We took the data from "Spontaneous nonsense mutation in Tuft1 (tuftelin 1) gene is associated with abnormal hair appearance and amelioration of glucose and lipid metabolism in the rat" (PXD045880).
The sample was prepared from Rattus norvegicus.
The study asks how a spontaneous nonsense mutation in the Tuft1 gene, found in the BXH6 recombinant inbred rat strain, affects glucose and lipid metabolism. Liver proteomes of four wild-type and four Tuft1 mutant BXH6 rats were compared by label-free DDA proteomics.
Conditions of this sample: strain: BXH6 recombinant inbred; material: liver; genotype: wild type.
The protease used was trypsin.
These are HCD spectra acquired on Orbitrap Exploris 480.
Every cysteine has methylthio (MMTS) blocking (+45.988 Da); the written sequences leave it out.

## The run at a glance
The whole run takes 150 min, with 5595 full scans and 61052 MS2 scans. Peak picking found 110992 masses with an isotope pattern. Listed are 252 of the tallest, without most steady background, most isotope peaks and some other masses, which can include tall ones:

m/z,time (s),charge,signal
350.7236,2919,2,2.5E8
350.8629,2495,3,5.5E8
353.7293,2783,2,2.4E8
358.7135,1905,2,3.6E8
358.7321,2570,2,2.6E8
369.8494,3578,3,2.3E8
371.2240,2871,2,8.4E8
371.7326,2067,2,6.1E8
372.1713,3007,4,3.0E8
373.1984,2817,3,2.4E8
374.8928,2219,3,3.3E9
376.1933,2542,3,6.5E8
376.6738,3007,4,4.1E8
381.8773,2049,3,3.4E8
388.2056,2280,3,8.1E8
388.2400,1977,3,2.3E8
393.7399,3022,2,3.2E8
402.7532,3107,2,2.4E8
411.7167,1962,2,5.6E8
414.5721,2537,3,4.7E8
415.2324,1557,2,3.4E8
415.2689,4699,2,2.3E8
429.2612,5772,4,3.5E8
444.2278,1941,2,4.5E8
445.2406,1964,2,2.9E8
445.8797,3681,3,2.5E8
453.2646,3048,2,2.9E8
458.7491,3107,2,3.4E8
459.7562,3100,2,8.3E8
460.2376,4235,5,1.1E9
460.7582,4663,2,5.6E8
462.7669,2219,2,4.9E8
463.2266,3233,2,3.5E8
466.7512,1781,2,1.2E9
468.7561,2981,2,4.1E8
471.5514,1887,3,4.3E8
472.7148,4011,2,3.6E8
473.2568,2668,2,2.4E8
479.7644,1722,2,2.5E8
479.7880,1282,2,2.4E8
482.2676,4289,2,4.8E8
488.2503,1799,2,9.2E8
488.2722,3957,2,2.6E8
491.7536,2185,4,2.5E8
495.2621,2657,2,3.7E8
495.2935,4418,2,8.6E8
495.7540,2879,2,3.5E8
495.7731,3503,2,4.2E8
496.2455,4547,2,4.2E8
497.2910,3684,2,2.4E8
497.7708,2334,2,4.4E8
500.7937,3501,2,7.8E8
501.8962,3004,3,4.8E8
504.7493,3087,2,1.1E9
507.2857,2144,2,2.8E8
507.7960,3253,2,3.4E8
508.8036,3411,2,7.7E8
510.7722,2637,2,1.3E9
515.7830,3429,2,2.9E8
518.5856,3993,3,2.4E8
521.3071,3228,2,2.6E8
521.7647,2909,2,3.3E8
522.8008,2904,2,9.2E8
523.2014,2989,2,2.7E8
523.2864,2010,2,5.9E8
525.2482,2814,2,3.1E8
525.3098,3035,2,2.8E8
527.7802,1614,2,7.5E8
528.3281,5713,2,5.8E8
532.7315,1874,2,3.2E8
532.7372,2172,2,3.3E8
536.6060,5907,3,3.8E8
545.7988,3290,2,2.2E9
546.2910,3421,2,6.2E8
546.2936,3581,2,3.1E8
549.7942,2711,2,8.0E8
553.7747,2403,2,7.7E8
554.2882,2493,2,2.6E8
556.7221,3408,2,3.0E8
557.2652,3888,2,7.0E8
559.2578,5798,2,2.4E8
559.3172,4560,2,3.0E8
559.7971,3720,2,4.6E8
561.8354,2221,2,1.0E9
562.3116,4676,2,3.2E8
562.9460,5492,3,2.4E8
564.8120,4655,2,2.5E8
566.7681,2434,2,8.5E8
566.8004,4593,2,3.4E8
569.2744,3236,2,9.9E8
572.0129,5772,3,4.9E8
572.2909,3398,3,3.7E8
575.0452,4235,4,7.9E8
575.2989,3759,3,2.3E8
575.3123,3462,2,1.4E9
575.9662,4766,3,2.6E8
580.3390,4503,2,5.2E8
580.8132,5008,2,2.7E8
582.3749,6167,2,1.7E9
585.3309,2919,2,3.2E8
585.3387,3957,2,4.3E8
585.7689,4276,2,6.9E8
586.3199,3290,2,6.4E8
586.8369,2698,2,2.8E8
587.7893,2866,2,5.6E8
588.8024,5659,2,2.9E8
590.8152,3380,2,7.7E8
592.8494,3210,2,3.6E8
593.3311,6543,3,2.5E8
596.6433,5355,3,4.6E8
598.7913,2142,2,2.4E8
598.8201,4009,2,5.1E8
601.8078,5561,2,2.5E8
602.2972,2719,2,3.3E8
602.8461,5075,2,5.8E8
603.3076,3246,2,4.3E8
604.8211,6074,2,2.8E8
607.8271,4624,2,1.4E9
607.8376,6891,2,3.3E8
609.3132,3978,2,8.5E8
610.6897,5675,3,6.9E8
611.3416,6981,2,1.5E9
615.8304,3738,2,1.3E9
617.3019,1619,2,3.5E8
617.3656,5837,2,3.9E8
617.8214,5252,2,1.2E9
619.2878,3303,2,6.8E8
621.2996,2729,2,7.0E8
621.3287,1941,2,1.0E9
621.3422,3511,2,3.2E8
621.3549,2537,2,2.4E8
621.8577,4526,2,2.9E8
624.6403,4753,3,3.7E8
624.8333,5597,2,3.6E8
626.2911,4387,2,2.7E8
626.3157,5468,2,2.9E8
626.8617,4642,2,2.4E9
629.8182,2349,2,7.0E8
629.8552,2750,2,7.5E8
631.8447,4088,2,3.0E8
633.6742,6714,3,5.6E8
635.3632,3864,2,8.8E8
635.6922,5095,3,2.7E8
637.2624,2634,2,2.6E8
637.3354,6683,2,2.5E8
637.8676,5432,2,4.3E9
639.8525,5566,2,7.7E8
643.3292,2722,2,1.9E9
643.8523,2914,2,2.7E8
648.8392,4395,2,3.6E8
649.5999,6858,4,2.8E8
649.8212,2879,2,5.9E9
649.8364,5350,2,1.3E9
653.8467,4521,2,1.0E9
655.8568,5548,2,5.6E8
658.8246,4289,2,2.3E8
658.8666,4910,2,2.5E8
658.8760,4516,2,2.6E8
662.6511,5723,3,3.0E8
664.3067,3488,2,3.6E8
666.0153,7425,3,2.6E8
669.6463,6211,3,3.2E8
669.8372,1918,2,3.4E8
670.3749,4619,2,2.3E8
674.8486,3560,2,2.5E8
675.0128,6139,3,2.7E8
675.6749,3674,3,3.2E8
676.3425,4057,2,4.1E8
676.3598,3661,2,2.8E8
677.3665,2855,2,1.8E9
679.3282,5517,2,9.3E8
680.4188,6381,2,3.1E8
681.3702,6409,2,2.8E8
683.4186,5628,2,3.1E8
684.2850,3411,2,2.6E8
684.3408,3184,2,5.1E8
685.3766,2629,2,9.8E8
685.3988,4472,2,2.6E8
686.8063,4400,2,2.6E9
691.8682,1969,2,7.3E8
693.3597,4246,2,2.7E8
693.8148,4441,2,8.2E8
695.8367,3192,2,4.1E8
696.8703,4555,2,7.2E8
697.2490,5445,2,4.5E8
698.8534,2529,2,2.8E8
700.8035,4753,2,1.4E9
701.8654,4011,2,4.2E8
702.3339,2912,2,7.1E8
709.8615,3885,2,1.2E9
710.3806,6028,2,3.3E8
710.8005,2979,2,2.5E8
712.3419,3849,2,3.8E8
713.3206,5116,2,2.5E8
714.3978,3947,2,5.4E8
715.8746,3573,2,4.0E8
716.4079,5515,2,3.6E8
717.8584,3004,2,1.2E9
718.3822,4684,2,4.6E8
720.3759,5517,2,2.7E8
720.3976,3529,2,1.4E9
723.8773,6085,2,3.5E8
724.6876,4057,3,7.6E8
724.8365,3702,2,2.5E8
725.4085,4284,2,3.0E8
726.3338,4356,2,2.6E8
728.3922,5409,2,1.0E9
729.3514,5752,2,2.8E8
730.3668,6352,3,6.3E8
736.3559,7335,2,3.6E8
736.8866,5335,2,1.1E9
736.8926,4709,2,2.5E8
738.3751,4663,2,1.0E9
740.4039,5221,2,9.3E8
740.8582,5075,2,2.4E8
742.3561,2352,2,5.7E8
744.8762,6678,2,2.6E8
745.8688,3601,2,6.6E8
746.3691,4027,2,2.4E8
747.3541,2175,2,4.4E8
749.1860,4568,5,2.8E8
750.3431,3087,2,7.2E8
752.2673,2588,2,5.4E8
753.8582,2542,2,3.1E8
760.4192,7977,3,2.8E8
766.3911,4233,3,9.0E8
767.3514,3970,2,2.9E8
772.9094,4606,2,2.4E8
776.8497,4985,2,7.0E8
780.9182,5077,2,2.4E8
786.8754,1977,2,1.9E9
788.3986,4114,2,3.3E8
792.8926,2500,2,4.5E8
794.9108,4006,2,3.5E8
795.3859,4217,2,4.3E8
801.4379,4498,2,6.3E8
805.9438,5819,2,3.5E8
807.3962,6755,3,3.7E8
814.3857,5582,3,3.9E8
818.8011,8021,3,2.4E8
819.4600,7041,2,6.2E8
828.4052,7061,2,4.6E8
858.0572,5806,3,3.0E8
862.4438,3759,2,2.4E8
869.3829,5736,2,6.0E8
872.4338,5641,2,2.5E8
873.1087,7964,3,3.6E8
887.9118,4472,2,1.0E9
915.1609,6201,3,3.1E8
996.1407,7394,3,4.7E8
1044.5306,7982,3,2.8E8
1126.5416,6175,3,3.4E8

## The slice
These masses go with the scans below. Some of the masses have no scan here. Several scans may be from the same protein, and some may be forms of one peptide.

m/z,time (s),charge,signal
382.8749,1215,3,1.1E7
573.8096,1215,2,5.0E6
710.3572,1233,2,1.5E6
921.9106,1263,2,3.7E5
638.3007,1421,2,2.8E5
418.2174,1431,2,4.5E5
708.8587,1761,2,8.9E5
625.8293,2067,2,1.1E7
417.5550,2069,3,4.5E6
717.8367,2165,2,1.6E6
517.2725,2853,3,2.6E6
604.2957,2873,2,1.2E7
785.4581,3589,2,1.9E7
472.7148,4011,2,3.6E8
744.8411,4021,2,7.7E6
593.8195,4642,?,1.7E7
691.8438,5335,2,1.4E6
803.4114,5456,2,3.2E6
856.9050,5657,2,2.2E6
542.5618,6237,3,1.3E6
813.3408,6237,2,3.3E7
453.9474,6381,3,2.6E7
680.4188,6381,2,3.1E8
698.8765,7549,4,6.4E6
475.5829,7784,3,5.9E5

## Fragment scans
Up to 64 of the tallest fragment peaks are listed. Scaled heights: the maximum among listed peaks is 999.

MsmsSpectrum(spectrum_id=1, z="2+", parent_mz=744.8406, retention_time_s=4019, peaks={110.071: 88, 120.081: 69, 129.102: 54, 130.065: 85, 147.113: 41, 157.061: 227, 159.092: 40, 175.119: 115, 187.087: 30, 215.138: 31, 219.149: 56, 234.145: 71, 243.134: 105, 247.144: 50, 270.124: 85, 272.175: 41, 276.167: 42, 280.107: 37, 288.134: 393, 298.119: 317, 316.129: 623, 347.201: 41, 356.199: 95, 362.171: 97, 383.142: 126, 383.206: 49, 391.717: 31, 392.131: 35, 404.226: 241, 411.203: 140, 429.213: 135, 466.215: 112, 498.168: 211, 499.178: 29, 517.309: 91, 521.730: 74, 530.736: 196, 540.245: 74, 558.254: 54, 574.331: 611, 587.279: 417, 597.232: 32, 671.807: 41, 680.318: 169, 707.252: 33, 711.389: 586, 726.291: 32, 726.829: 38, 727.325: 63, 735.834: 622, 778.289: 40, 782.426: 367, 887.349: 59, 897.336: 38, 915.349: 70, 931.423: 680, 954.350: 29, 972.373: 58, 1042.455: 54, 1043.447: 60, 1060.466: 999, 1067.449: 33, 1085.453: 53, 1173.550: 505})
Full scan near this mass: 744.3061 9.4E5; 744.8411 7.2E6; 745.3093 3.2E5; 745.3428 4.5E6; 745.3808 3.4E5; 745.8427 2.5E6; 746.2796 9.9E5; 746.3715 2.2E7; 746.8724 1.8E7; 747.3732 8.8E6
Peptide call: EWIECAHGIGATR [99%]
Source protein: NADH dehydrogenase [ubiquinone] iron-sulfur protein 5 (rCG_31129, A6IS32)
Annotated peaks: imm(H) = 110.07, imm(W) = 159.09, y1 = 175.12, int IE-CO = 215.14, int IE = 243.13, y2 = 276.17, a2 = 288.13, b2-H2O = 298.12, b2 = 316.13, y3 = 347.20, y7^2 = 356.20, y8-NH3^2 = 383.21, y8^2 = 391.72, int IEC = 392.13, y4 = 404.23, b3-H2O = 411.20, b3 = 429.21, y9^2 = 466.22, y5 = 517.31, y10-H2O^2 = 521.73, y10^2 = 530.74, b4-H2O = 540.25, b4 = 558.25, y6 = 574.33, y11^2 = 587.28, y12-NH3^2 = 671.81, y12^2 = 680.32, b5 = 707.25, y7 = 711.39, prec-H2O^2 = 735.83, b6 = 778.29, y8 = 782.43, a7 = 887.35, b7-H2O = 897.34, b7 = 915.35, y9 = 931.42, b8 = 972.37, y10-H2O = 1042.46, y10-NH3 = 1043.45, y10 = 1060.47, b9-H2O = 1067.45, b9 = 1085.45, y11 = 1173.55

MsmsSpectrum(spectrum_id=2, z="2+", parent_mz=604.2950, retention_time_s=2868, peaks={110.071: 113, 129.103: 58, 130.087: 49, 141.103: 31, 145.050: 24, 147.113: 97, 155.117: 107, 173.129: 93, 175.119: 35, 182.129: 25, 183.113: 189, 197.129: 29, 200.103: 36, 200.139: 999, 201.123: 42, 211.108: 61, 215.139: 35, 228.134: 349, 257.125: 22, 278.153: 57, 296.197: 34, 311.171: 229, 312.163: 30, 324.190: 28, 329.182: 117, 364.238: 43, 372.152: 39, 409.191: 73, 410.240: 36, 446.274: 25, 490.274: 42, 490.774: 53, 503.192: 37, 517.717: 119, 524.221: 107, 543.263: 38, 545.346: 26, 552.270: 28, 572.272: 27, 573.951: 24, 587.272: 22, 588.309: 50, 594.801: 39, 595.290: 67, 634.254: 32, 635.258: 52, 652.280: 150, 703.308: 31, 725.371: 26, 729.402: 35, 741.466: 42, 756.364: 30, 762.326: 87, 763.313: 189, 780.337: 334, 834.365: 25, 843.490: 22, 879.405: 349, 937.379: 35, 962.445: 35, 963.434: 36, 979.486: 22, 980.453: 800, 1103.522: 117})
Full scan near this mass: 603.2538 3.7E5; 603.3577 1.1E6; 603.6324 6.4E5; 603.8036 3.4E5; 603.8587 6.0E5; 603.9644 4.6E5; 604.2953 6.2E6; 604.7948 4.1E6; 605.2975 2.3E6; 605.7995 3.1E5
Peptide call: NLTVQQDMMK [99%]
Source protein: Hydroxyacylglutathione hydrolase, mitochondrial (Hagh, O35952)
Annotated peaks: y1-H2O = 129.10, y1-NH3 = 130.09, y1 = 147.11, int TV-CO = 173.13, int TV-H2O = 183.11, int LT-H2O = 197.13, a2 = 200.14, int TV = 201.12, b2-NH3 = 211.11, int LT = 215.14, b2 = 228.13, int QQ = 257.13, y2 = 278.15, b3-H2O = 311.17, b3 = 329.18, int QQD = 372.15, y3 = 409.19, b4-H2O = 410.24, int QQDM = 503.19, y4 = 524.22, prec-H2O^2 = 595.29, y5-NH3 = 635.26, y5 = 652.28, y6-H2O = 762.33, y6-NH3 = 763.31, y6 = 780.34, y7 = 879.41, y8-H2O = 962.45, y8-NH3 = 963.43, y8 = 980.45

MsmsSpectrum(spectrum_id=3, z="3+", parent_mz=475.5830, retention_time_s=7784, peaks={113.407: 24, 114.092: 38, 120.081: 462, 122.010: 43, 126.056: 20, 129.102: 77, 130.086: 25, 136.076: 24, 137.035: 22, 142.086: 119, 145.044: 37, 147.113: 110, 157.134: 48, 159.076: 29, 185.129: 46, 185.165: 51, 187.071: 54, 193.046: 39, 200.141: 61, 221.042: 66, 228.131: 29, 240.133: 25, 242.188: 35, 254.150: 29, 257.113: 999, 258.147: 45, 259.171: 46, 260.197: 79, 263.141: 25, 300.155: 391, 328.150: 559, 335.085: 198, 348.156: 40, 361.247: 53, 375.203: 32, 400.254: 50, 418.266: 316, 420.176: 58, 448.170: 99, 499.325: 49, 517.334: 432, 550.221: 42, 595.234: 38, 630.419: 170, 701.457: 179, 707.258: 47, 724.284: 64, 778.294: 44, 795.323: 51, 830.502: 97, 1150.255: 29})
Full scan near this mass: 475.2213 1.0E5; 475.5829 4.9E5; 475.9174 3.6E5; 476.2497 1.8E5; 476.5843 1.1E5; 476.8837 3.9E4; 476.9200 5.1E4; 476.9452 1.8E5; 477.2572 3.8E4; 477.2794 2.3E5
Peptide call: CANLFEALVGTLK [99%]
Source protein: Costars family protein ABRACL (Abracl, A6JP92)
Annotated peaks: imm(F) = 120.08, a1 = 122.01, y1-H2O = 129.10, y1-NH3 = 130.09, y1 = 147.11, int AL-CO = 157.13, int GT = 159.08, int AL = 185.13, a2 = 193.05, b2 = 221.04, int VGT-H2O = 240.13, y2-H2O = 242.19, int VGT = 258.15, y5^2 = 259.17, y2 = 260.20, b3 = 335.09, int FEA = 348.16, y3 = 361.25, int NLF = 375.20, y4-H2O = 400.25, y4 = 418.27, a4 = 420.18, b4 = 448.17, y5-H2O = 499.33, y5 = 517.33, b5 = 595.23, y6 = 630.42, y7 = 701.46, b6-NH3 = 707.26, b6 = 724.28, b7-NH3 = 778.29, b7 = 795.32, y8 = 830.50

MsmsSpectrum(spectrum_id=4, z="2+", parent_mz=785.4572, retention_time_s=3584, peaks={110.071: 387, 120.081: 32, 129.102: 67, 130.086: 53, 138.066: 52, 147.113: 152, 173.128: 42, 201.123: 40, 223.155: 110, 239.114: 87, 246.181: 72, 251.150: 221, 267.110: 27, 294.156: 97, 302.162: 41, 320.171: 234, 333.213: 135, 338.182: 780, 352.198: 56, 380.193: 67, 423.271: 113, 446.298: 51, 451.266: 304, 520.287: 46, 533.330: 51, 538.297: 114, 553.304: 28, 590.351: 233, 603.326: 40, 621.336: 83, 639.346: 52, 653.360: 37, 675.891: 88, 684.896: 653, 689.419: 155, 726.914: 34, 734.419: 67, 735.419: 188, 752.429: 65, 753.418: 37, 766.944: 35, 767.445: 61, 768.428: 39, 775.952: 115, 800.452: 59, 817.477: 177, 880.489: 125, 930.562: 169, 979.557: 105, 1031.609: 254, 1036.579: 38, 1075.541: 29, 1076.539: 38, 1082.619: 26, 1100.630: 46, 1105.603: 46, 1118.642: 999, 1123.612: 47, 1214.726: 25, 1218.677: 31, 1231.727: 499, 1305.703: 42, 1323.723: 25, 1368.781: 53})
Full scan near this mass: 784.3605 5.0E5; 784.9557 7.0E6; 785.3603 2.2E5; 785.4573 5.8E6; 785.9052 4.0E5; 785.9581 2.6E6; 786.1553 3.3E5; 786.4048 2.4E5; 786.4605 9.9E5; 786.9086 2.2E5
Peptide call: VTHLSTLQVGSLSVK via the M+1 peak [90%]
Source protein: a variant or close relative of Hydroxyacylglutathione hydrolase, mitochondrial (Hagh, O35952)
Annotated peaks: imm(H) = 110.07, y1-H2O = 129.10, y1-NH3 = 130.09, y1 = 147.11, a2 = 173.13, b2 = 201.12, int HL-CO = 223.16, int TH = 239.11, y2 = 246.18, int HL = 251.15, b3-H2O = 320.17, y3 = 333.21, b3 = 338.18, int THL = 352.20, a4 = 423.27, y4 = 446.30, b4 = 451.27, b5-H2O = 520.29, y5 = 533.33, b5 = 538.30, b11-H2O^2 = 553.30, y6 = 590.35, b6-H2O = 621.34, b6 = 639.35, b13-H2O^2 = 653.36, y13-H2O^2 = 675.89, y13^2 = 684.90, y7 = 689.42, b7-H2O = 734.42, y14^2 = 735.42, b7 = 752.43, prec-H2O^2 = 775.95, y8-NH3 = 800.45, y8 = 817.48, b8 = 880.49, y9 = 930.56, b9 = 979.56, y10 = 1031.61, b10 = 1036.58, y11-H2O = 1100.63, b11-H2O = 1105.60, y11 = 1118.64, b11 = 1123.61, b12-H2O = 1218.68, y12 = 1231.73, b13 = 1323.72, y13 = 1368.78

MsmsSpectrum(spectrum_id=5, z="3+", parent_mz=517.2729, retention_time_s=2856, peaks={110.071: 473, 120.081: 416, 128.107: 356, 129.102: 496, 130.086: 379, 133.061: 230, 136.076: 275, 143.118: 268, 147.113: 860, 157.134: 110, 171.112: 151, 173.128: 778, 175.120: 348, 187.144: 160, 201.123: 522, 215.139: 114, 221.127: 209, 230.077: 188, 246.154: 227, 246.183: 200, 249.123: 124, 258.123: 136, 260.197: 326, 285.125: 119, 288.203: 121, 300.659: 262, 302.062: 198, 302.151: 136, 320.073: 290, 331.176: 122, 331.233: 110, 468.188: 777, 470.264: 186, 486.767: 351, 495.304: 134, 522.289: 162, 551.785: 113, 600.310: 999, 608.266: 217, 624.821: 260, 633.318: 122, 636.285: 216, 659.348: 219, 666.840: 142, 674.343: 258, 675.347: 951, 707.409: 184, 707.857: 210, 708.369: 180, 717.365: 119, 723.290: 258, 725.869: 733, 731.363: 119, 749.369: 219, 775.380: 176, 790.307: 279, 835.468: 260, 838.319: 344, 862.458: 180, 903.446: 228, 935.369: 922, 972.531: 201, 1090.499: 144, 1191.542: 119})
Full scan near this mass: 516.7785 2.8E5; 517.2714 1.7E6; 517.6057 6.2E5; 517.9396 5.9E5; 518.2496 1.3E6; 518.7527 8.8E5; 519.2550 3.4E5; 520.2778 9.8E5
Peptide call: VTTFEHQYVNAIK [99%]
Source protein: Guanine nucleotide-binding protein subunit alpha-11 (Gna11, Q9JID2)
Annotated peaks: imm(H) = 110.07, imm(F) = 120.08, y1-H2O = 129.10, y1-NH3 = 130.09, imm(Y) = 136.08, y1 = 147.11, a2 = 173.13, b2 = 201.12, y2 = 260.20, y3 = 331.23, y8^2 = 486.77, y10^2 = 624.82, y11^2 = 675.35, y6 = 707.41, y12^2 = 725.87, y7 = 835.47, y8 = 972.53

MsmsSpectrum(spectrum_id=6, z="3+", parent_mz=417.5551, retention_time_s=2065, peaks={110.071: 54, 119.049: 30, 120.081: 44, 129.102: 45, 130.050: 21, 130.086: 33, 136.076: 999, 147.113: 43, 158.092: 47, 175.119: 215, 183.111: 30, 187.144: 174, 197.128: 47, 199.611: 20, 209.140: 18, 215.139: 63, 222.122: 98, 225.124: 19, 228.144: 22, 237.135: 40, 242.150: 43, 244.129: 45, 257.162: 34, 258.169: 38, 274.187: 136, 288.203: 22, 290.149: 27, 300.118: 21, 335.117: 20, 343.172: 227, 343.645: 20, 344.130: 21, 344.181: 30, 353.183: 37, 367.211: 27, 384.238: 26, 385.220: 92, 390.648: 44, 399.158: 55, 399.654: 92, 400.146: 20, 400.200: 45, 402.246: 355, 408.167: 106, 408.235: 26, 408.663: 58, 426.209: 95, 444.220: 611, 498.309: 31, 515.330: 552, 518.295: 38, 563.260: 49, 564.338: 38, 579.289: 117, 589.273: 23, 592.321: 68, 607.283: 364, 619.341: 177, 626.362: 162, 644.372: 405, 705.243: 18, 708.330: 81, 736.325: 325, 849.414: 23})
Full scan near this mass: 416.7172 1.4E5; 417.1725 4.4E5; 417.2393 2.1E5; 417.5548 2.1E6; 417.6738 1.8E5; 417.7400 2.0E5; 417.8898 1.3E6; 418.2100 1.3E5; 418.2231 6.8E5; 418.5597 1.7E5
Peptide call: RADTYELQVR [99%]
Source protein: Dolichyl-diphosphooligosaccharide--protein glycosyltransferase subunit MAGT1 (rCG_38031, A6IV36)
Annotated peaks: imm(Y) = 136.08, y1-NH3 = 158.09, y1 = 175.12, b2 = 228.14, int LQ = 242.15, y2-NH3 = 257.16, y4^2 = 258.17, y2 = 274.19, b3 = 343.17, y3-H2O = 384.24, y3-NH3 = 385.22, y3 = 402.25, b4-H2O = 426.21, b4 = 444.22, y4 = 515.33, a5 = 579.29, b5-H2O = 589.27, b5 = 607.28, y5-H2O = 626.36, y5 = 644.37, a6 = 708.33, b6 = 736.33, b7 = 849.41

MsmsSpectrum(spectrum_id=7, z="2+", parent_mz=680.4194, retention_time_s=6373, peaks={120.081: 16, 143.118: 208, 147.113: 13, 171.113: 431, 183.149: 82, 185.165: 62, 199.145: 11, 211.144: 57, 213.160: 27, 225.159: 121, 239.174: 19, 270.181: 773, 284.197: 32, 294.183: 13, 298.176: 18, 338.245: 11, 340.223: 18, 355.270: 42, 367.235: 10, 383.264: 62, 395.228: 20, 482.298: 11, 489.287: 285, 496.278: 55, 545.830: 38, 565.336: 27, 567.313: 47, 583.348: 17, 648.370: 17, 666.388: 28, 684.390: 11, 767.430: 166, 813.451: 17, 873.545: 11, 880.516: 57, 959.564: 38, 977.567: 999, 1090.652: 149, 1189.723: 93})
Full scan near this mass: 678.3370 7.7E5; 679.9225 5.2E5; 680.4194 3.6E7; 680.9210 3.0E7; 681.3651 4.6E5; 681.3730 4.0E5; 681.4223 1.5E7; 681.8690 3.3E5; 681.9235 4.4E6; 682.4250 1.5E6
Peptide call: AVVLPISLATTFK [99%]
Source protein: Cystathionine gamma-lyase (Cth, P18757)
Annotated peaks: imm(F) = 120.08, a2 = 143.12, y1 = 147.11, b2 = 171.11, int LP-CO = 183.15, int VL-CO = 185.17, int VV = 199.15, int LP = 211.14, int VL = 213.16, b3 = 270.18, y2 = 294.18, int PIS = 298.18, a4 = 355.27, b4 = 383.26, y3 = 395.23, int PISLA = 482.30, y9^2 = 489.29, y4 = 496.28, y10^2 = 545.83, y5 = 567.31, int PISLAT = 583.35, y7 = 767.43, y8 = 880.52, y9-H2O = 959.56, y9 = 977.57, y10 = 1090.65, y11 = 1189.72

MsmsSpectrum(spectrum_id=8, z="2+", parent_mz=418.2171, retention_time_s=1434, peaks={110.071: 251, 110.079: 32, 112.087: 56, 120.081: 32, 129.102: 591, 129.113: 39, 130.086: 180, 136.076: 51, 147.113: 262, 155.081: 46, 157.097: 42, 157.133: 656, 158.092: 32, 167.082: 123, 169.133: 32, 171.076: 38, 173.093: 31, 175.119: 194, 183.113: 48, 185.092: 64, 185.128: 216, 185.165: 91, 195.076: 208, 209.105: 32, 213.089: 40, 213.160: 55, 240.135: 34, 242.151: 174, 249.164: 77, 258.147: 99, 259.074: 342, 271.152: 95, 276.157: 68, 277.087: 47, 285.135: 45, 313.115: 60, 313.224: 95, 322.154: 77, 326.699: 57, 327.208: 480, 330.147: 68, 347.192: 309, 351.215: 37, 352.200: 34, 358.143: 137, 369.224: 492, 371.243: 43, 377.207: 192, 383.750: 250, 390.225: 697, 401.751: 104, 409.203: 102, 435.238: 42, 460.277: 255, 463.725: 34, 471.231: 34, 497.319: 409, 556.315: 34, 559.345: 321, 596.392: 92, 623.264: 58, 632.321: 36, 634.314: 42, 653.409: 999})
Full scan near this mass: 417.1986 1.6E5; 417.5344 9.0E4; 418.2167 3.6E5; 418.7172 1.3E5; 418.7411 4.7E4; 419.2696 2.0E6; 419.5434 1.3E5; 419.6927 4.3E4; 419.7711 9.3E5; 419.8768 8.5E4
Peptide call: EM(ox)VLAEK [99%]
Source protein: Dolichyl-diphosphooligosaccharide--protein glycosyltransferase subunit MAGT1 (rCG_38031, A6IV36)
Annotated peaks: y1-H2O = 129.10, y1-NH3 = 130.09, y1 = 147.11, b2-CH4SO = 213.09, y2-H2O = 258.15, b2-H2O = 259.07, y2 = 276.16, b2 = 277.09, y3 = 347.19, b3-H2O = 358.14, y4 = 460.28, b4-H2O = 471.23, y5 = 559.35

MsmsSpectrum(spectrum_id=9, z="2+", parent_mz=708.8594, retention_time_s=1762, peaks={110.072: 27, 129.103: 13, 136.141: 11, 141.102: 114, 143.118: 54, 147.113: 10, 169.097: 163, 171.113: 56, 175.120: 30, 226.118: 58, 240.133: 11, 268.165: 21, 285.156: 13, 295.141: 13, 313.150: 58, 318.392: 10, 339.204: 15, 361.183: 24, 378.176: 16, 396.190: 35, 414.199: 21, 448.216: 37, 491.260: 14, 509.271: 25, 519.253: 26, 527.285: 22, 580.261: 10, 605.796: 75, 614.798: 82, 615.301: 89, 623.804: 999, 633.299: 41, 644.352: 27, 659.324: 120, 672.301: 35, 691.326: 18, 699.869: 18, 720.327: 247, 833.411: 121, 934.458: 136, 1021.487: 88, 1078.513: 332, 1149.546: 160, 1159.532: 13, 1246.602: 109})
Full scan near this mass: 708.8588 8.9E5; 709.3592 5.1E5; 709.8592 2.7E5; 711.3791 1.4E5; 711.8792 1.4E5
Peptide call: VAPAGSTISNASGER [99%]
Source protein: E3 ubiquitin-protein ligase MIB1 (Mib1, D3ZUV2)
Annotated peaks: int AP-CO = 141.10, a2 = 143.12, int AP = 169.10, b2 = 171.11, y1 = 175.12, int PAG = 226.12, int APA = 240.13, b3 = 268.17, int PAGS = 313.15, b4 = 339.20, y3 = 361.18, int PAGST = 414.20, y4 = 448.22, y5 = 519.25, int PAGSTI = 527.29, y13-H2O^2 = 614.80, y13-H2O^2 iso1 = 615.30, y13^2 = 623.80, y6 = 633.30, y14^2 = 659.32, y7 = 720.33, y8 = 833.41, y9 = 934.46, y10 = 1021.49, y11 = 1078.51, y12 = 1149.55, y13 = 1246.60

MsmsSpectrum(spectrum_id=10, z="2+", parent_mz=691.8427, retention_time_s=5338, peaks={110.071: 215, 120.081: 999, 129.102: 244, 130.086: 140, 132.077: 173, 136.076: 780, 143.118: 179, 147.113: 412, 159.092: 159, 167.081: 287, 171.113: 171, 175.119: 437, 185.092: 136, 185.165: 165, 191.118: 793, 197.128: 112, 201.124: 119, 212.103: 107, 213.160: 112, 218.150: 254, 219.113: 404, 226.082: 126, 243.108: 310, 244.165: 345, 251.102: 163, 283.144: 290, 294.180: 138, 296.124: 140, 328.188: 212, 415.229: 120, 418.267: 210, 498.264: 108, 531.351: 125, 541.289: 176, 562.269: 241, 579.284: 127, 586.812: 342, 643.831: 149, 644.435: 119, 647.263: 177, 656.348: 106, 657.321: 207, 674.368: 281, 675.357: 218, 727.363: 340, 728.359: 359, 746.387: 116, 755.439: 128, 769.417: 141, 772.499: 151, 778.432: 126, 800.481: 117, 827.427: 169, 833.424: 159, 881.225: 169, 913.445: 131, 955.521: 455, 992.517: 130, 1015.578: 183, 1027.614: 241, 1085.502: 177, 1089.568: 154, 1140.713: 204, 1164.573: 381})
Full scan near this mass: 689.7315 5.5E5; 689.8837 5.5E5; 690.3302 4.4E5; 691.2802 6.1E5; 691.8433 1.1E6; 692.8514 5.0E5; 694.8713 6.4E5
Peptide call: AFCDQQLLTVAK [99%]
Source protein: Glutamyl-tRNA(Gln) amidotransferase subunit A, mitochondrial (Qrsl1, Q5FWT5)
Annotated peaks: imm(F) = 120.08, y1-H2O = 129.10, y1-NH3 = 130.09, y1 = 147.11, a2 = 191.12, y2-NH3 = 201.12, y2 = 218.15, b2 = 219.11, y4 = 418.27, y5 = 531.35, y6 = 644.44, y7 = 772.50, y9 = 1015.58, y10 = 1164.57

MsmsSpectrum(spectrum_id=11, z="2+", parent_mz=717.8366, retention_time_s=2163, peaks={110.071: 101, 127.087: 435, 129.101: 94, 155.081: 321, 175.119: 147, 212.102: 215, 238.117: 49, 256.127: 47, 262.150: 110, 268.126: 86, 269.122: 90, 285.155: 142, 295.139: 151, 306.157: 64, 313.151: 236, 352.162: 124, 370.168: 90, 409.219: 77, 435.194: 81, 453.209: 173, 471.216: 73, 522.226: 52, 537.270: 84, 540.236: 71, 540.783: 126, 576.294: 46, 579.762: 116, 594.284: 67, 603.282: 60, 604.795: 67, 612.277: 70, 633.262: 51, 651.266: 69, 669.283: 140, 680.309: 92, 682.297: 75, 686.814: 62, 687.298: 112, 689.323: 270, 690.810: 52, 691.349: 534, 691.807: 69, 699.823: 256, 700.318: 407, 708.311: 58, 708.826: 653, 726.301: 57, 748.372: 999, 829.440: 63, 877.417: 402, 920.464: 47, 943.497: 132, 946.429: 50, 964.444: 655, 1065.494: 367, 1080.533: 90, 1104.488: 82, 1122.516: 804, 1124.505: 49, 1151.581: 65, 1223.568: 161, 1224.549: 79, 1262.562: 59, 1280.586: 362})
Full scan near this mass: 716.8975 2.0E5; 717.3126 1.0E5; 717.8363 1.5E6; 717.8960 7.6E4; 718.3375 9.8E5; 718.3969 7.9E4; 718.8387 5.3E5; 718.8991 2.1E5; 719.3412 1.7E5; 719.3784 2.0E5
Peptide call: GPGTGTSEGPGGAFSR [99%]
Source protein: WASH complex subunit 1 (Washc1, B2RYF7)
Annotated peaks: a2 = 127.09, b2 = 155.08, y1 = 175.12, b3 = 212.10, int PGT-H2O = 238.12, int PGT = 256.13, y2 = 262.15, int GPGG = 269.12, a4 = 285.16, b4-H2O = 295.14, b4 = 313.15, b5-H2O = 352.16, b5 = 370.17, y3 = 409.22, b6-H2O = 453.21, b6 = 471.22, y5 = 537.27, b7-H2O = 540.24, y6-H2O = 576.29, y13-H2O^2 = 603.28, y13^2 = 612.28, b8-H2O = 669.28, y15-H2O^2 = 680.31, b8 = 687.30, y15^2 = 689.32, y7 = 691.35, prec-H2O^2 = 708.83, b9-H2O = 726.30, y8 = 748.37, y9 = 877.42, y10-H2O = 946.43, y10 = 964.44, y11 = 1065.49, y12 = 1122.52, y13 = 1223.57, y14-H2O = 1262.56, y14 = 1280.59

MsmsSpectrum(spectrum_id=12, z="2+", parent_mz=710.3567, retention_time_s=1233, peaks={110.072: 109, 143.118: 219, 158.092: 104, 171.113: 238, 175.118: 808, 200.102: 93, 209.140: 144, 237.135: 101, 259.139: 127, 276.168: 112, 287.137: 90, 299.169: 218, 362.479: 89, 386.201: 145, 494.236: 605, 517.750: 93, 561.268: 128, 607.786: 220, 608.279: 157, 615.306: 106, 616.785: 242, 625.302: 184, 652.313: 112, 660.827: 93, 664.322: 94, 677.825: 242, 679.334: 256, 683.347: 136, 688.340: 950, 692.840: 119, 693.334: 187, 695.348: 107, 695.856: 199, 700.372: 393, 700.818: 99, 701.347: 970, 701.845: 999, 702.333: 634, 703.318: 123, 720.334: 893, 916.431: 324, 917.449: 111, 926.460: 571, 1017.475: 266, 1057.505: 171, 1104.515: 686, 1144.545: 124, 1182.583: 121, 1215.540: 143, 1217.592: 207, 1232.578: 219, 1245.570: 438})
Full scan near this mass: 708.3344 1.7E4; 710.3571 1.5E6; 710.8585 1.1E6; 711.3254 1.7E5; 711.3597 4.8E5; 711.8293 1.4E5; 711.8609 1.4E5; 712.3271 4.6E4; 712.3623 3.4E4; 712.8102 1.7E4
Peptide call: VAQSTGRPEMSTR [99%]
Source protein: Ac2-233 (Igtp, Q7TPJ1)
Annotated peaks: a2 = 143.12, y1-NH3 = 158.09, b2 = 171.11, y1 = 175.12, int AQ = 200.10, y2-NH3 = 259.14, y2 = 276.17, int AQS = 287.14, b3 = 299.17, b4 = 386.20, y4 = 494.24, y9^2 = 517.75, y10^2 = 561.27, y11-NH3^2 = 616.79, y11^2 = 625.30, y12-NH3^2 = 652.31, y12^2 = 660.83, b7-NH3 = 683.35, b7 = 700.37, prec-H2O^2 = 701.35, prec-NH3^2 = 701.85, y6-H2O = 702.33, y6-NH3 = 703.32, y6 = 720.33, y8-NH3 = 916.43, b9 = 926.46, y9-NH3 = 1017.48, b10 = 1057.51, y10-NH3 = 1104.52, b11 = 1144.55, a12 = 1217.59, y11-NH3 = 1232.58, b12 = 1245.57

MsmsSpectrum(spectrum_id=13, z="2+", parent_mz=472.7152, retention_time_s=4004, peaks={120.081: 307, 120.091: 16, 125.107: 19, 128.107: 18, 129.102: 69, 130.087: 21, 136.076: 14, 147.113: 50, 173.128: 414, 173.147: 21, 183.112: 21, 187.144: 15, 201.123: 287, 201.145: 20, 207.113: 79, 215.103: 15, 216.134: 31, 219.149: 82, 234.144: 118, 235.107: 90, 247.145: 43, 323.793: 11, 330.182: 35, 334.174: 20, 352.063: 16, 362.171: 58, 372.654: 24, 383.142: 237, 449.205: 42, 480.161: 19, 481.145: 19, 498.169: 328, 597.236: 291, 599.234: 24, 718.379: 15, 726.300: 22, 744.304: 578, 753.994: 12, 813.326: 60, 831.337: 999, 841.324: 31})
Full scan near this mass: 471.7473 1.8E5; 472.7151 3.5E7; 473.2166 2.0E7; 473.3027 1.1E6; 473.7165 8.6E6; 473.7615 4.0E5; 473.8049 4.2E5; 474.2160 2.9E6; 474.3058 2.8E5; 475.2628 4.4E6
Peptide call: ISFVDCSK [99%]
Source protein: Cystathionine gamma-lyase (Cth, P18757)
Annotated peaks: imm(F) = 120.08, y1-H2O = 129.10, y1-NH3 = 130.09, y1 = 147.11, a2 = 173.13, b2-H2O = 183.11, b2 = 201.12, int SF-CO = 207.11, int VD = 215.10, y2-H2O = 216.13, int FV-CO = 219.15, y2 = 234.14, int SF = 235.11, int FV = 247.15, b3-H2O = 330.18, int SFV = 334.17, int DCS = 352.06, int FVD = 362.17, y6^2 = 372.65, y3 = 383.14, int SFVD = 449.21, y4-H2O = 480.16, y4-NH3 = 481.15, y4 = 498.17, y5 = 597.24, y6-H2O = 726.30, y6 = 744.30, y7-H2O = 813.33, y7 = 831.34

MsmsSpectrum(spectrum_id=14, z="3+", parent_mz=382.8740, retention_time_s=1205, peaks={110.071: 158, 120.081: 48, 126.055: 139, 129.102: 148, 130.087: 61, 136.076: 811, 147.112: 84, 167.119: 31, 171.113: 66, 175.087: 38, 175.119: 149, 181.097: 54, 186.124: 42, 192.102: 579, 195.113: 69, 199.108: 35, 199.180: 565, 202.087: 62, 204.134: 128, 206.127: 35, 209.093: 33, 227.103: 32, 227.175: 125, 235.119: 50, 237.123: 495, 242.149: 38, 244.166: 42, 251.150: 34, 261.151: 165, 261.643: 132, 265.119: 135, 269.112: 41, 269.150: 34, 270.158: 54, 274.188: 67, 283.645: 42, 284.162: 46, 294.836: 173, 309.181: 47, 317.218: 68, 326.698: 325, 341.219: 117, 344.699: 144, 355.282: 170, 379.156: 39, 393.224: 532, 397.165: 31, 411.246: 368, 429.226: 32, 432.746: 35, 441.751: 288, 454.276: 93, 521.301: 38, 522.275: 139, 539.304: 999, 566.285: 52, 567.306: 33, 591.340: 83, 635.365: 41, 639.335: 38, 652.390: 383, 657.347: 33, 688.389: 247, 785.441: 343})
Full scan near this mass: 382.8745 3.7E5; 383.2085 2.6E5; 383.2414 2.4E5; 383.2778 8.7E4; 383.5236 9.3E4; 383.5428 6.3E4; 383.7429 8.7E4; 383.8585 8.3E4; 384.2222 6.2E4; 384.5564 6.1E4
Peptide call: YTPPPHHLGK [99%]
Source protein: NADH dehydrogenase [ubiquinone] iron-sulfur protein 5 (rCG_31129, A6IS32)
Annotated peaks: imm(H) = 110.07, y1-H2O = 129.10, y1-NH3 = 130.09, imm(Y) = 136.08, y1 = 147.11, y2-H2O = 186.12, y2 = 204.13, a2 = 237.12, b2 = 265.12, y8^3 = 294.84, y3 = 317.22, y6^2 = 344.70, y7^2 = 393.22, int PPPH = 429.23, y8^2 = 441.75, y4 = 454.28, int PPPHH = 566.29, y5 = 591.34, int PPHHLG = 639.34, y6 = 688.39, y7 = 785.44

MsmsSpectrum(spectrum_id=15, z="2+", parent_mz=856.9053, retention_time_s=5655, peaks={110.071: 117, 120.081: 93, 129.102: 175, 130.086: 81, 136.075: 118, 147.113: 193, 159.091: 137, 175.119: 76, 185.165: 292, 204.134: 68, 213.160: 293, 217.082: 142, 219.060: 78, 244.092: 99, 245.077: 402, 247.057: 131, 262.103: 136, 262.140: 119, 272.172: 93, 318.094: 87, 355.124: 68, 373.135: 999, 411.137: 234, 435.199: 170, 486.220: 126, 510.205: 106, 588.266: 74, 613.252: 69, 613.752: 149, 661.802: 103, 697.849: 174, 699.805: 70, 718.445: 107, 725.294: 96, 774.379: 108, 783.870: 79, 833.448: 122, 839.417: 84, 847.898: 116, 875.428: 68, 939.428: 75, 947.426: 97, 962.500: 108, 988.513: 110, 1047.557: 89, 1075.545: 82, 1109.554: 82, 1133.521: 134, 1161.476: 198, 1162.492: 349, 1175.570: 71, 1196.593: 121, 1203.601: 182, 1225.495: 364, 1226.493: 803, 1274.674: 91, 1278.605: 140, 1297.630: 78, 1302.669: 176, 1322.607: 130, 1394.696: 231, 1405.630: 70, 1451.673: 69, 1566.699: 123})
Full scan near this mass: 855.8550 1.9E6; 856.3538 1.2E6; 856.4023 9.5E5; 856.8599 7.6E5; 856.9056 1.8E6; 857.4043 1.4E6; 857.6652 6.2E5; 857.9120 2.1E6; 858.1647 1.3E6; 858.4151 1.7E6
Peptide call: YRDPLETLSQVCDK [99%]
Source protein: Ac2-233 (Igtp, Q7TPJ1)
Annotated peaks: y1-H2O = 129.10, y1-NH3 = 130.09, imm(Y) = 136.08, y1 = 147.11, y2 = 262.14, y3 = 411.14, b3 = 435.20, y4 = 510.21, y6 = 725.29, b6 = 774.38, prec-H2O^2 = 847.90, b7 = 875.43, y8 = 939.43, b8 = 988.51, b9 = 1075.55, b10 = 1203.60, a11 = 1274.67, y11 = 1278.61, b11 = 1302.67, b12 = 1451.67, b13 = 1566.70

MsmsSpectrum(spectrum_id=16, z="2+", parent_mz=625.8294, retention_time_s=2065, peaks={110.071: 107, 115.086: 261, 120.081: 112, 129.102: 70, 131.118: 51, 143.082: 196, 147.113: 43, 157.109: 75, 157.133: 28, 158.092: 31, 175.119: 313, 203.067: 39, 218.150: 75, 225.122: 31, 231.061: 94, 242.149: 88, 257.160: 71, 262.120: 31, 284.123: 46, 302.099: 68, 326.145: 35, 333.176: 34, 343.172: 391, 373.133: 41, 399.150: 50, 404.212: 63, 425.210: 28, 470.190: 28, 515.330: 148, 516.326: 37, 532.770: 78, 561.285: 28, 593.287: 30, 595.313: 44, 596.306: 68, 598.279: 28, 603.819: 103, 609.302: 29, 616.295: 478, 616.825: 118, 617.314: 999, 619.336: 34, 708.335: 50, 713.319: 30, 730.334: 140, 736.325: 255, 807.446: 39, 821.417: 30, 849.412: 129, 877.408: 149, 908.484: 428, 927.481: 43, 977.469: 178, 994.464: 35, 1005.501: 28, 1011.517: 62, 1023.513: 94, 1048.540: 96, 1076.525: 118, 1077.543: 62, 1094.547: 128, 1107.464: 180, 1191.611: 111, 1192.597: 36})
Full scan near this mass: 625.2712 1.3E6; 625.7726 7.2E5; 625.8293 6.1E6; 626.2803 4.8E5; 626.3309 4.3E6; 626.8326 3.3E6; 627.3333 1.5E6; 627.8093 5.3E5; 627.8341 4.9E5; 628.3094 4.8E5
The same neutral mass as scan 6, in a different charge state and at about the same time. Recurring here: that scan's b3, b6, b7, y1 and y4.
Peptide call: RADTYELQVR [99%]
Source protein: Dolichyl-diphosphooligosaccharide--protein glycosyltransferase subunit MAGT1 (rCG_38031, A6IV36)
Annotated peaks: y1-H2O = 157.11, y1-NH3 = 158.09, y1 = 175.12, int LQ = 242.15, y2-NH3 = 257.16, b3-NH3 = 326.15, b3 = 343.17, b7^2 = 425.21, y4 = 515.33, prec-H2O^2 = 616.83, prec-NH3^2 = 617.31, a6 = 708.34, b6 = 736.33, a7 = 821.42, b7 = 849.41, y7 = 908.48, b8 = 977.47, y8-H2O = 1005.50, y8 = 1023.51, y9 = 1094.55

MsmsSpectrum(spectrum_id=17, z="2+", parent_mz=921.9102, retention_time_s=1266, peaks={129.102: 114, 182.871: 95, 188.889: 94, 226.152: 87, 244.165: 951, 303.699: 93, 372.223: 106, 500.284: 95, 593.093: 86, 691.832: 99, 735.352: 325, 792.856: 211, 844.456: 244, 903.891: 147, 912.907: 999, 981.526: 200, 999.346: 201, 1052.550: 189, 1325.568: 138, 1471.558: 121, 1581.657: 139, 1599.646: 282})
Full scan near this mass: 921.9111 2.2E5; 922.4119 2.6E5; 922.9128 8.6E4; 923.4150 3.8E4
Peptide call: EEDSGSGEAHSASVQGAPK [99%]
Source protein: WASH complex subunit 1 (Washc1, B2RYF7)
Annotated peaks: y1-H2O = 129.10, y2-H2O = 226.15, y2 = 244.17, y4 = 372.22, y5 = 500.28, y15^2 = 691.83, y16^2 = 735.35, y17^2 = 792.86, y9 = 844.46, prec-H2O^2 = 912.91, y10 = 981.53, b10 = 999.35, y11 = 1052.55, b17-H2O = 1581.66, b17 = 1599.65

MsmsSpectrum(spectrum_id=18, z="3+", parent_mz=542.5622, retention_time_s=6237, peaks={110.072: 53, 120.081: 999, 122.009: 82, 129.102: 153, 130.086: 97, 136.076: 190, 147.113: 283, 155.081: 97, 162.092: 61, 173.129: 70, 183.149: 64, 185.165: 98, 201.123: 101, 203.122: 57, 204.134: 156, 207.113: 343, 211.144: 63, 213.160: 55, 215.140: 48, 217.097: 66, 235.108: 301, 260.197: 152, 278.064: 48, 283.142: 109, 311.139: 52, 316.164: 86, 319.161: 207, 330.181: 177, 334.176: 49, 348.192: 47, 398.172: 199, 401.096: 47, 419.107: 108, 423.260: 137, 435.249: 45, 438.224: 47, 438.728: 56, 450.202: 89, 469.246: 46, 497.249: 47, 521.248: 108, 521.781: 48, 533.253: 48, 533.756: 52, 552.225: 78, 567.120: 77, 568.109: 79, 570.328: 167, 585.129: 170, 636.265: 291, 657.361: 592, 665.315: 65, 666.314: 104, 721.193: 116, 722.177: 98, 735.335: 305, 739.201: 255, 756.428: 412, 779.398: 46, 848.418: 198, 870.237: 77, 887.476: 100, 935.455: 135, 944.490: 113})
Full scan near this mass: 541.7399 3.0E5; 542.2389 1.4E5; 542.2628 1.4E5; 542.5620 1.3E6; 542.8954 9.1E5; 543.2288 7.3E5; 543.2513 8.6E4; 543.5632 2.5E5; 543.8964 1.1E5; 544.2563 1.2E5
Peptide call: QCTGCPGMVSFYIK [99%]
Source protein: Cystathionine gamma-lyase (Cth, P18757)
Annotated peaks: imm(F) = 120.08, y1-H2O = 129.10, y1-NH3 = 130.09, imm(Y) = 136.08, y1 = 147.11, int PG = 155.08, int SF-CO = 207.11, int SF-H2O = 217.10, int SF = 235.11, y2 = 260.20, b2 = 278.06, int FY-CO = 283.14, int FY = 311.14, int VSF-H2O = 316.16, int VSF = 334.18, int SFY = 398.17, b4-NH3 = 419.11, y3 = 423.26, b5-H2O = 567.12, y4 = 570.33, b5 = 585.13, y5 = 657.36, b7-H2O = 721.19, b7-NH3 = 722.18, b7 = 739.20, y6 = 756.43, b8 = 870.24, y7 = 887.48, y8 = 944.49

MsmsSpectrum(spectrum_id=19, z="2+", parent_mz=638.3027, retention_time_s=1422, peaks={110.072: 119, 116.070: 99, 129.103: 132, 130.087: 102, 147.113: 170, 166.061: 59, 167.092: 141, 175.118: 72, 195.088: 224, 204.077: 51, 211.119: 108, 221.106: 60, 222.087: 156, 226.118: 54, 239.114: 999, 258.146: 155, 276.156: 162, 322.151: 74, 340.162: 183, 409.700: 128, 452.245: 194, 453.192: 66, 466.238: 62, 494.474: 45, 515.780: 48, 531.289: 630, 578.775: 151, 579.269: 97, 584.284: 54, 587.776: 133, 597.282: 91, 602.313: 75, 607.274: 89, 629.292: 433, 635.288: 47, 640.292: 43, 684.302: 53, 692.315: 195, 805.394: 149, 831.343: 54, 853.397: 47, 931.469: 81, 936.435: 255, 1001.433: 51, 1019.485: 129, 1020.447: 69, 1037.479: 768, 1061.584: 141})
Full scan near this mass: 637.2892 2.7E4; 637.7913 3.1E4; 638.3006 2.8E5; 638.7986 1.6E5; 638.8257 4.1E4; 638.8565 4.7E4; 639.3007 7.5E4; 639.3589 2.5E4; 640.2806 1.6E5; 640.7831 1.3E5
Peptide call: THTMLGTEEEK [99%]
Source protein: WASH complex subunit 1 (Washc1, B2RYF7)
Annotated peaks: imm(H) = 110.07, y1-H2O = 129.10, y1-NH3 = 130.09, y1 = 147.11, a2 = 211.12, b2-H2O = 221.11, b2 = 239.11, y2-H2O = 258.15, y2 = 276.16, b3-H2O = 322.15, b3 = 340.16, b4-H2O = 453.19, y10-H2O^2 = 578.78, b5 = 584.28, y10^2 = 587.78, prec-H2O^2 = 629.29, y5 = 635.29, y6 = 692.32, y7 = 805.39, b8-H2O = 853.40, y8 = 936.44, y9-NH3 = 1020.45, y9 = 1037.48

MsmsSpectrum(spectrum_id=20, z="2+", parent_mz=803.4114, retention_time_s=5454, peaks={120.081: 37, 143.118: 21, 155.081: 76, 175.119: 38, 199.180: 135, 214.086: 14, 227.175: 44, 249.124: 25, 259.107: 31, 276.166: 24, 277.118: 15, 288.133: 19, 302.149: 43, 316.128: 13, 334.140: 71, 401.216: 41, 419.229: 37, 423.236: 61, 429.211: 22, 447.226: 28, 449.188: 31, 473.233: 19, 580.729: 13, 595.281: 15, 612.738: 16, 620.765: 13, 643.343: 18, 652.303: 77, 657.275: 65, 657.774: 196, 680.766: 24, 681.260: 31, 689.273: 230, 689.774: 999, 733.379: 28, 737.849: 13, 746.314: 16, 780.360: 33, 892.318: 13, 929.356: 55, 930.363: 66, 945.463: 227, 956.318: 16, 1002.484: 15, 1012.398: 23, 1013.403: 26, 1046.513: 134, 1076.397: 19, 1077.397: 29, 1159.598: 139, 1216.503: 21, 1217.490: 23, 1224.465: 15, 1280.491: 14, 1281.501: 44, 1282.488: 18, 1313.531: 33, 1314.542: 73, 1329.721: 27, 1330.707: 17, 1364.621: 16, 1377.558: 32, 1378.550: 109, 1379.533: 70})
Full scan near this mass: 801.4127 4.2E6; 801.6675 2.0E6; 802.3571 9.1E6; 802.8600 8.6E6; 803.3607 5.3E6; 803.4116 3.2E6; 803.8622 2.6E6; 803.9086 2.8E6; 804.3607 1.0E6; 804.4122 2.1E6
Peptide call: EFGILTPDNLTETR [99%]
Source protein: Ac2-233 (Igtp, Q7TPJ1)
Annotated peaks: imm(F) = 120.08, y1 = 175.12, a2 = 249.12, b2-H2O = 259.11, y2 = 276.17, b2 = 277.12, b3-H2O = 316.13, b3 = 334.14, a4 = 419.23, b4-H2O = 429.21, b4 = 447.23, y8^2 = 473.23, b6-H2O = 643.34, y6 = 733.38, y8 = 945.46, y9 = 1046.51, y10 = 1159.60, y12 = 1329.72

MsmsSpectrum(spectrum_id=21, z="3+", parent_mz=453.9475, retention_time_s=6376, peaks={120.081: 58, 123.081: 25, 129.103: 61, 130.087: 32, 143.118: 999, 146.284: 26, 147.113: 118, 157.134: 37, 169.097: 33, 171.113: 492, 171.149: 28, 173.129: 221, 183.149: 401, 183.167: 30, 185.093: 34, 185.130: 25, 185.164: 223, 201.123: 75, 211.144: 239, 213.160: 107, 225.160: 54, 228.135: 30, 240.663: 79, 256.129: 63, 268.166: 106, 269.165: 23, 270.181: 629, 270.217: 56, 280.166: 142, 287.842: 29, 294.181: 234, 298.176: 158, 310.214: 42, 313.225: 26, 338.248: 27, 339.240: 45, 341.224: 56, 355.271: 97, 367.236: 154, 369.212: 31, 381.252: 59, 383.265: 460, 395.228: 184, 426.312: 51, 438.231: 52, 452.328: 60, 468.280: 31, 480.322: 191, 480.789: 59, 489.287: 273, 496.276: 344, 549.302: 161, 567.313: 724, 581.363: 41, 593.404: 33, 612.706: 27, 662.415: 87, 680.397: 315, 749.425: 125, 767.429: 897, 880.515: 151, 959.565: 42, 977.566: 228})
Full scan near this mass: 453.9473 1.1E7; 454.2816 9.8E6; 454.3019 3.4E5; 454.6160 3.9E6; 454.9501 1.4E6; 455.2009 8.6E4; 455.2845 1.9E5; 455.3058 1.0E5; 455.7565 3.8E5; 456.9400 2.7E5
The same neutral mass as scan 7, in a different charge state and at about the same time. Shared peaks include scan 7's y2, y3, y4, y5, y7, y8, y9 and y9^2.
Peptide call: AVVLPISLATTFK [99%]
Source protein: Cystathionine gamma-lyase (Cth, P18757)
Annotated peaks: imm(F) = 120.08, y1-H2O = 129.10, y1-NH3 = 130.09, a2 = 143.12, y1 = 147.11, int LA-CO = 157.13, b2 = 171.11, int IS-CO = 173.13, int LP-CO = 183.15, int LA = 185.13, int VL-CO = 185.16, int IS = 201.12, int LP = 211.14, int VL = 213.16, b3 = 270.18, int PIS-H2O = 280.17, y2 = 294.18, int PIS = 298.18, int VLP = 310.21, a4 = 355.27, b4 = 383.27, y3 = 395.23, b5 = 480.32, y9^2 = 489.29, y4 = 496.28, y5-H2O = 549.30, y5 = 567.31, b6 = 593.40, y6 = 680.40, y7-H2O = 749.43, y7 = 767.43, y8 = 880.52, y9 = 977.57

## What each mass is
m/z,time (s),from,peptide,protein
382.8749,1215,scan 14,YTPPPHHLGK,NADH dehydrogenase [ubiquinone] iron-sulfur protein 5 (A6IS32)
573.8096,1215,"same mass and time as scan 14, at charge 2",YTPPPHHLGK,NADH dehydrogenase [ubiquinone] iron-sulfur protein 5 (A6IS32)
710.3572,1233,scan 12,VAQSTGRPEMSTR,Igtp
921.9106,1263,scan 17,EEDSGSGEAHSASVQGAPK,Washc1
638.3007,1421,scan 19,THTMLGTEEEK,Washc1
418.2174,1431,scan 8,EM(ox)VLAEK,Dolichyl-diphosphooligosaccharide--protein glycosyltransferase subunit MAGT1 (A6IV36)
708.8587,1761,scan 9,VAPAGSTISNASGER,Mib1
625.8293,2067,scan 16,RADTYELQVR,Dolichyl-diphosphooligosaccharide--protein glycosyltransferase subunit MAGT1 (A6IV36)
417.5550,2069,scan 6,RADTYELQVR,Dolichyl-diphosphooligosaccharide--protein glycosyltransferase subunit MAGT1 (A6IV36)
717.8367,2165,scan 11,GPGTGTSEGPGGAFSR,Washc1
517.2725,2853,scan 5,VTTFEHQYVNAIK,Gna11
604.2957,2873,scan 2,NLTVQQDMMK,Hagh
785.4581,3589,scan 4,VTHLSTLQVGSLSVK via the M+1 peak,a variant or close relative of Hagh
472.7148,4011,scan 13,ISFVDCSK,Cth
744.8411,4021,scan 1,EWIECAHGIGATR,NADH dehydrogenase [ubiquinone] iron-sulfur protein 5 (A6IS32)
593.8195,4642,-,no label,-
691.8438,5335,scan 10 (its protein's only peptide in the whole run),AFCDQQLLTVAK,Qrsl1 (rests on one peptide)
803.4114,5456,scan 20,EFGILTPDNLTETR,Igtp
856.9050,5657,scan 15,YRDPLETLSQVCDK,Igtp
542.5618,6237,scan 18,QCTGCPGMVSFYIK,Cth
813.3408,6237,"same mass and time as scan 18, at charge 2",QCTGCPGMVSFYIK,Cth
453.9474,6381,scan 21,AVVLPISLATTFK,Cth
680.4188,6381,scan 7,AVVLPISLATTFK,Cth
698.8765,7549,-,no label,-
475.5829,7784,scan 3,CANLFEALVGTLK,Abracl

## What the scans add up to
- Scans 1 and 14: 2 peptides of NADH dehydrogenase [ubiquinone] iron-sulfur protein 5 (rCG_31129, A6IS32). These scans cover residues 79-91 and 132-141 of its 146 residues.
- Scans 2 and 4: 2 peptides of Hydroxyacylglutathione hydrolase, mitochondrial (Hagh, O35952) or of its close relatives.
- Scans 6, 8 and 16: 2 peptides of Dolichyl-diphosphooligosaccharide--protein glycosyltransferase subunit MAGT1 (rCG_38031, A6IV36). These scans cover residues 67-73 and 183-192 of its 368 residues.
- Scans 7, 13, 18 and 21: 3 peptides of Cystathionine gamma-lyase (Cth, P18757). These scans cover residues 35-47, 131-138 and 305-318 of its 398 residues.
- Scans 11, 17 and 19: 3 peptides of WASH complex subunit 1 (Washc1, B2RYF7). These scans cover residues 199-209, 343-361 and 435-450 of its 475 residues.
- Scans 12, 15 and 20: 3 peptides of Ac2-233 (Igtp, Q7TPJ1). These scans cover residues 774-787, 840-852 and 1341-1354 of its 1431 residues.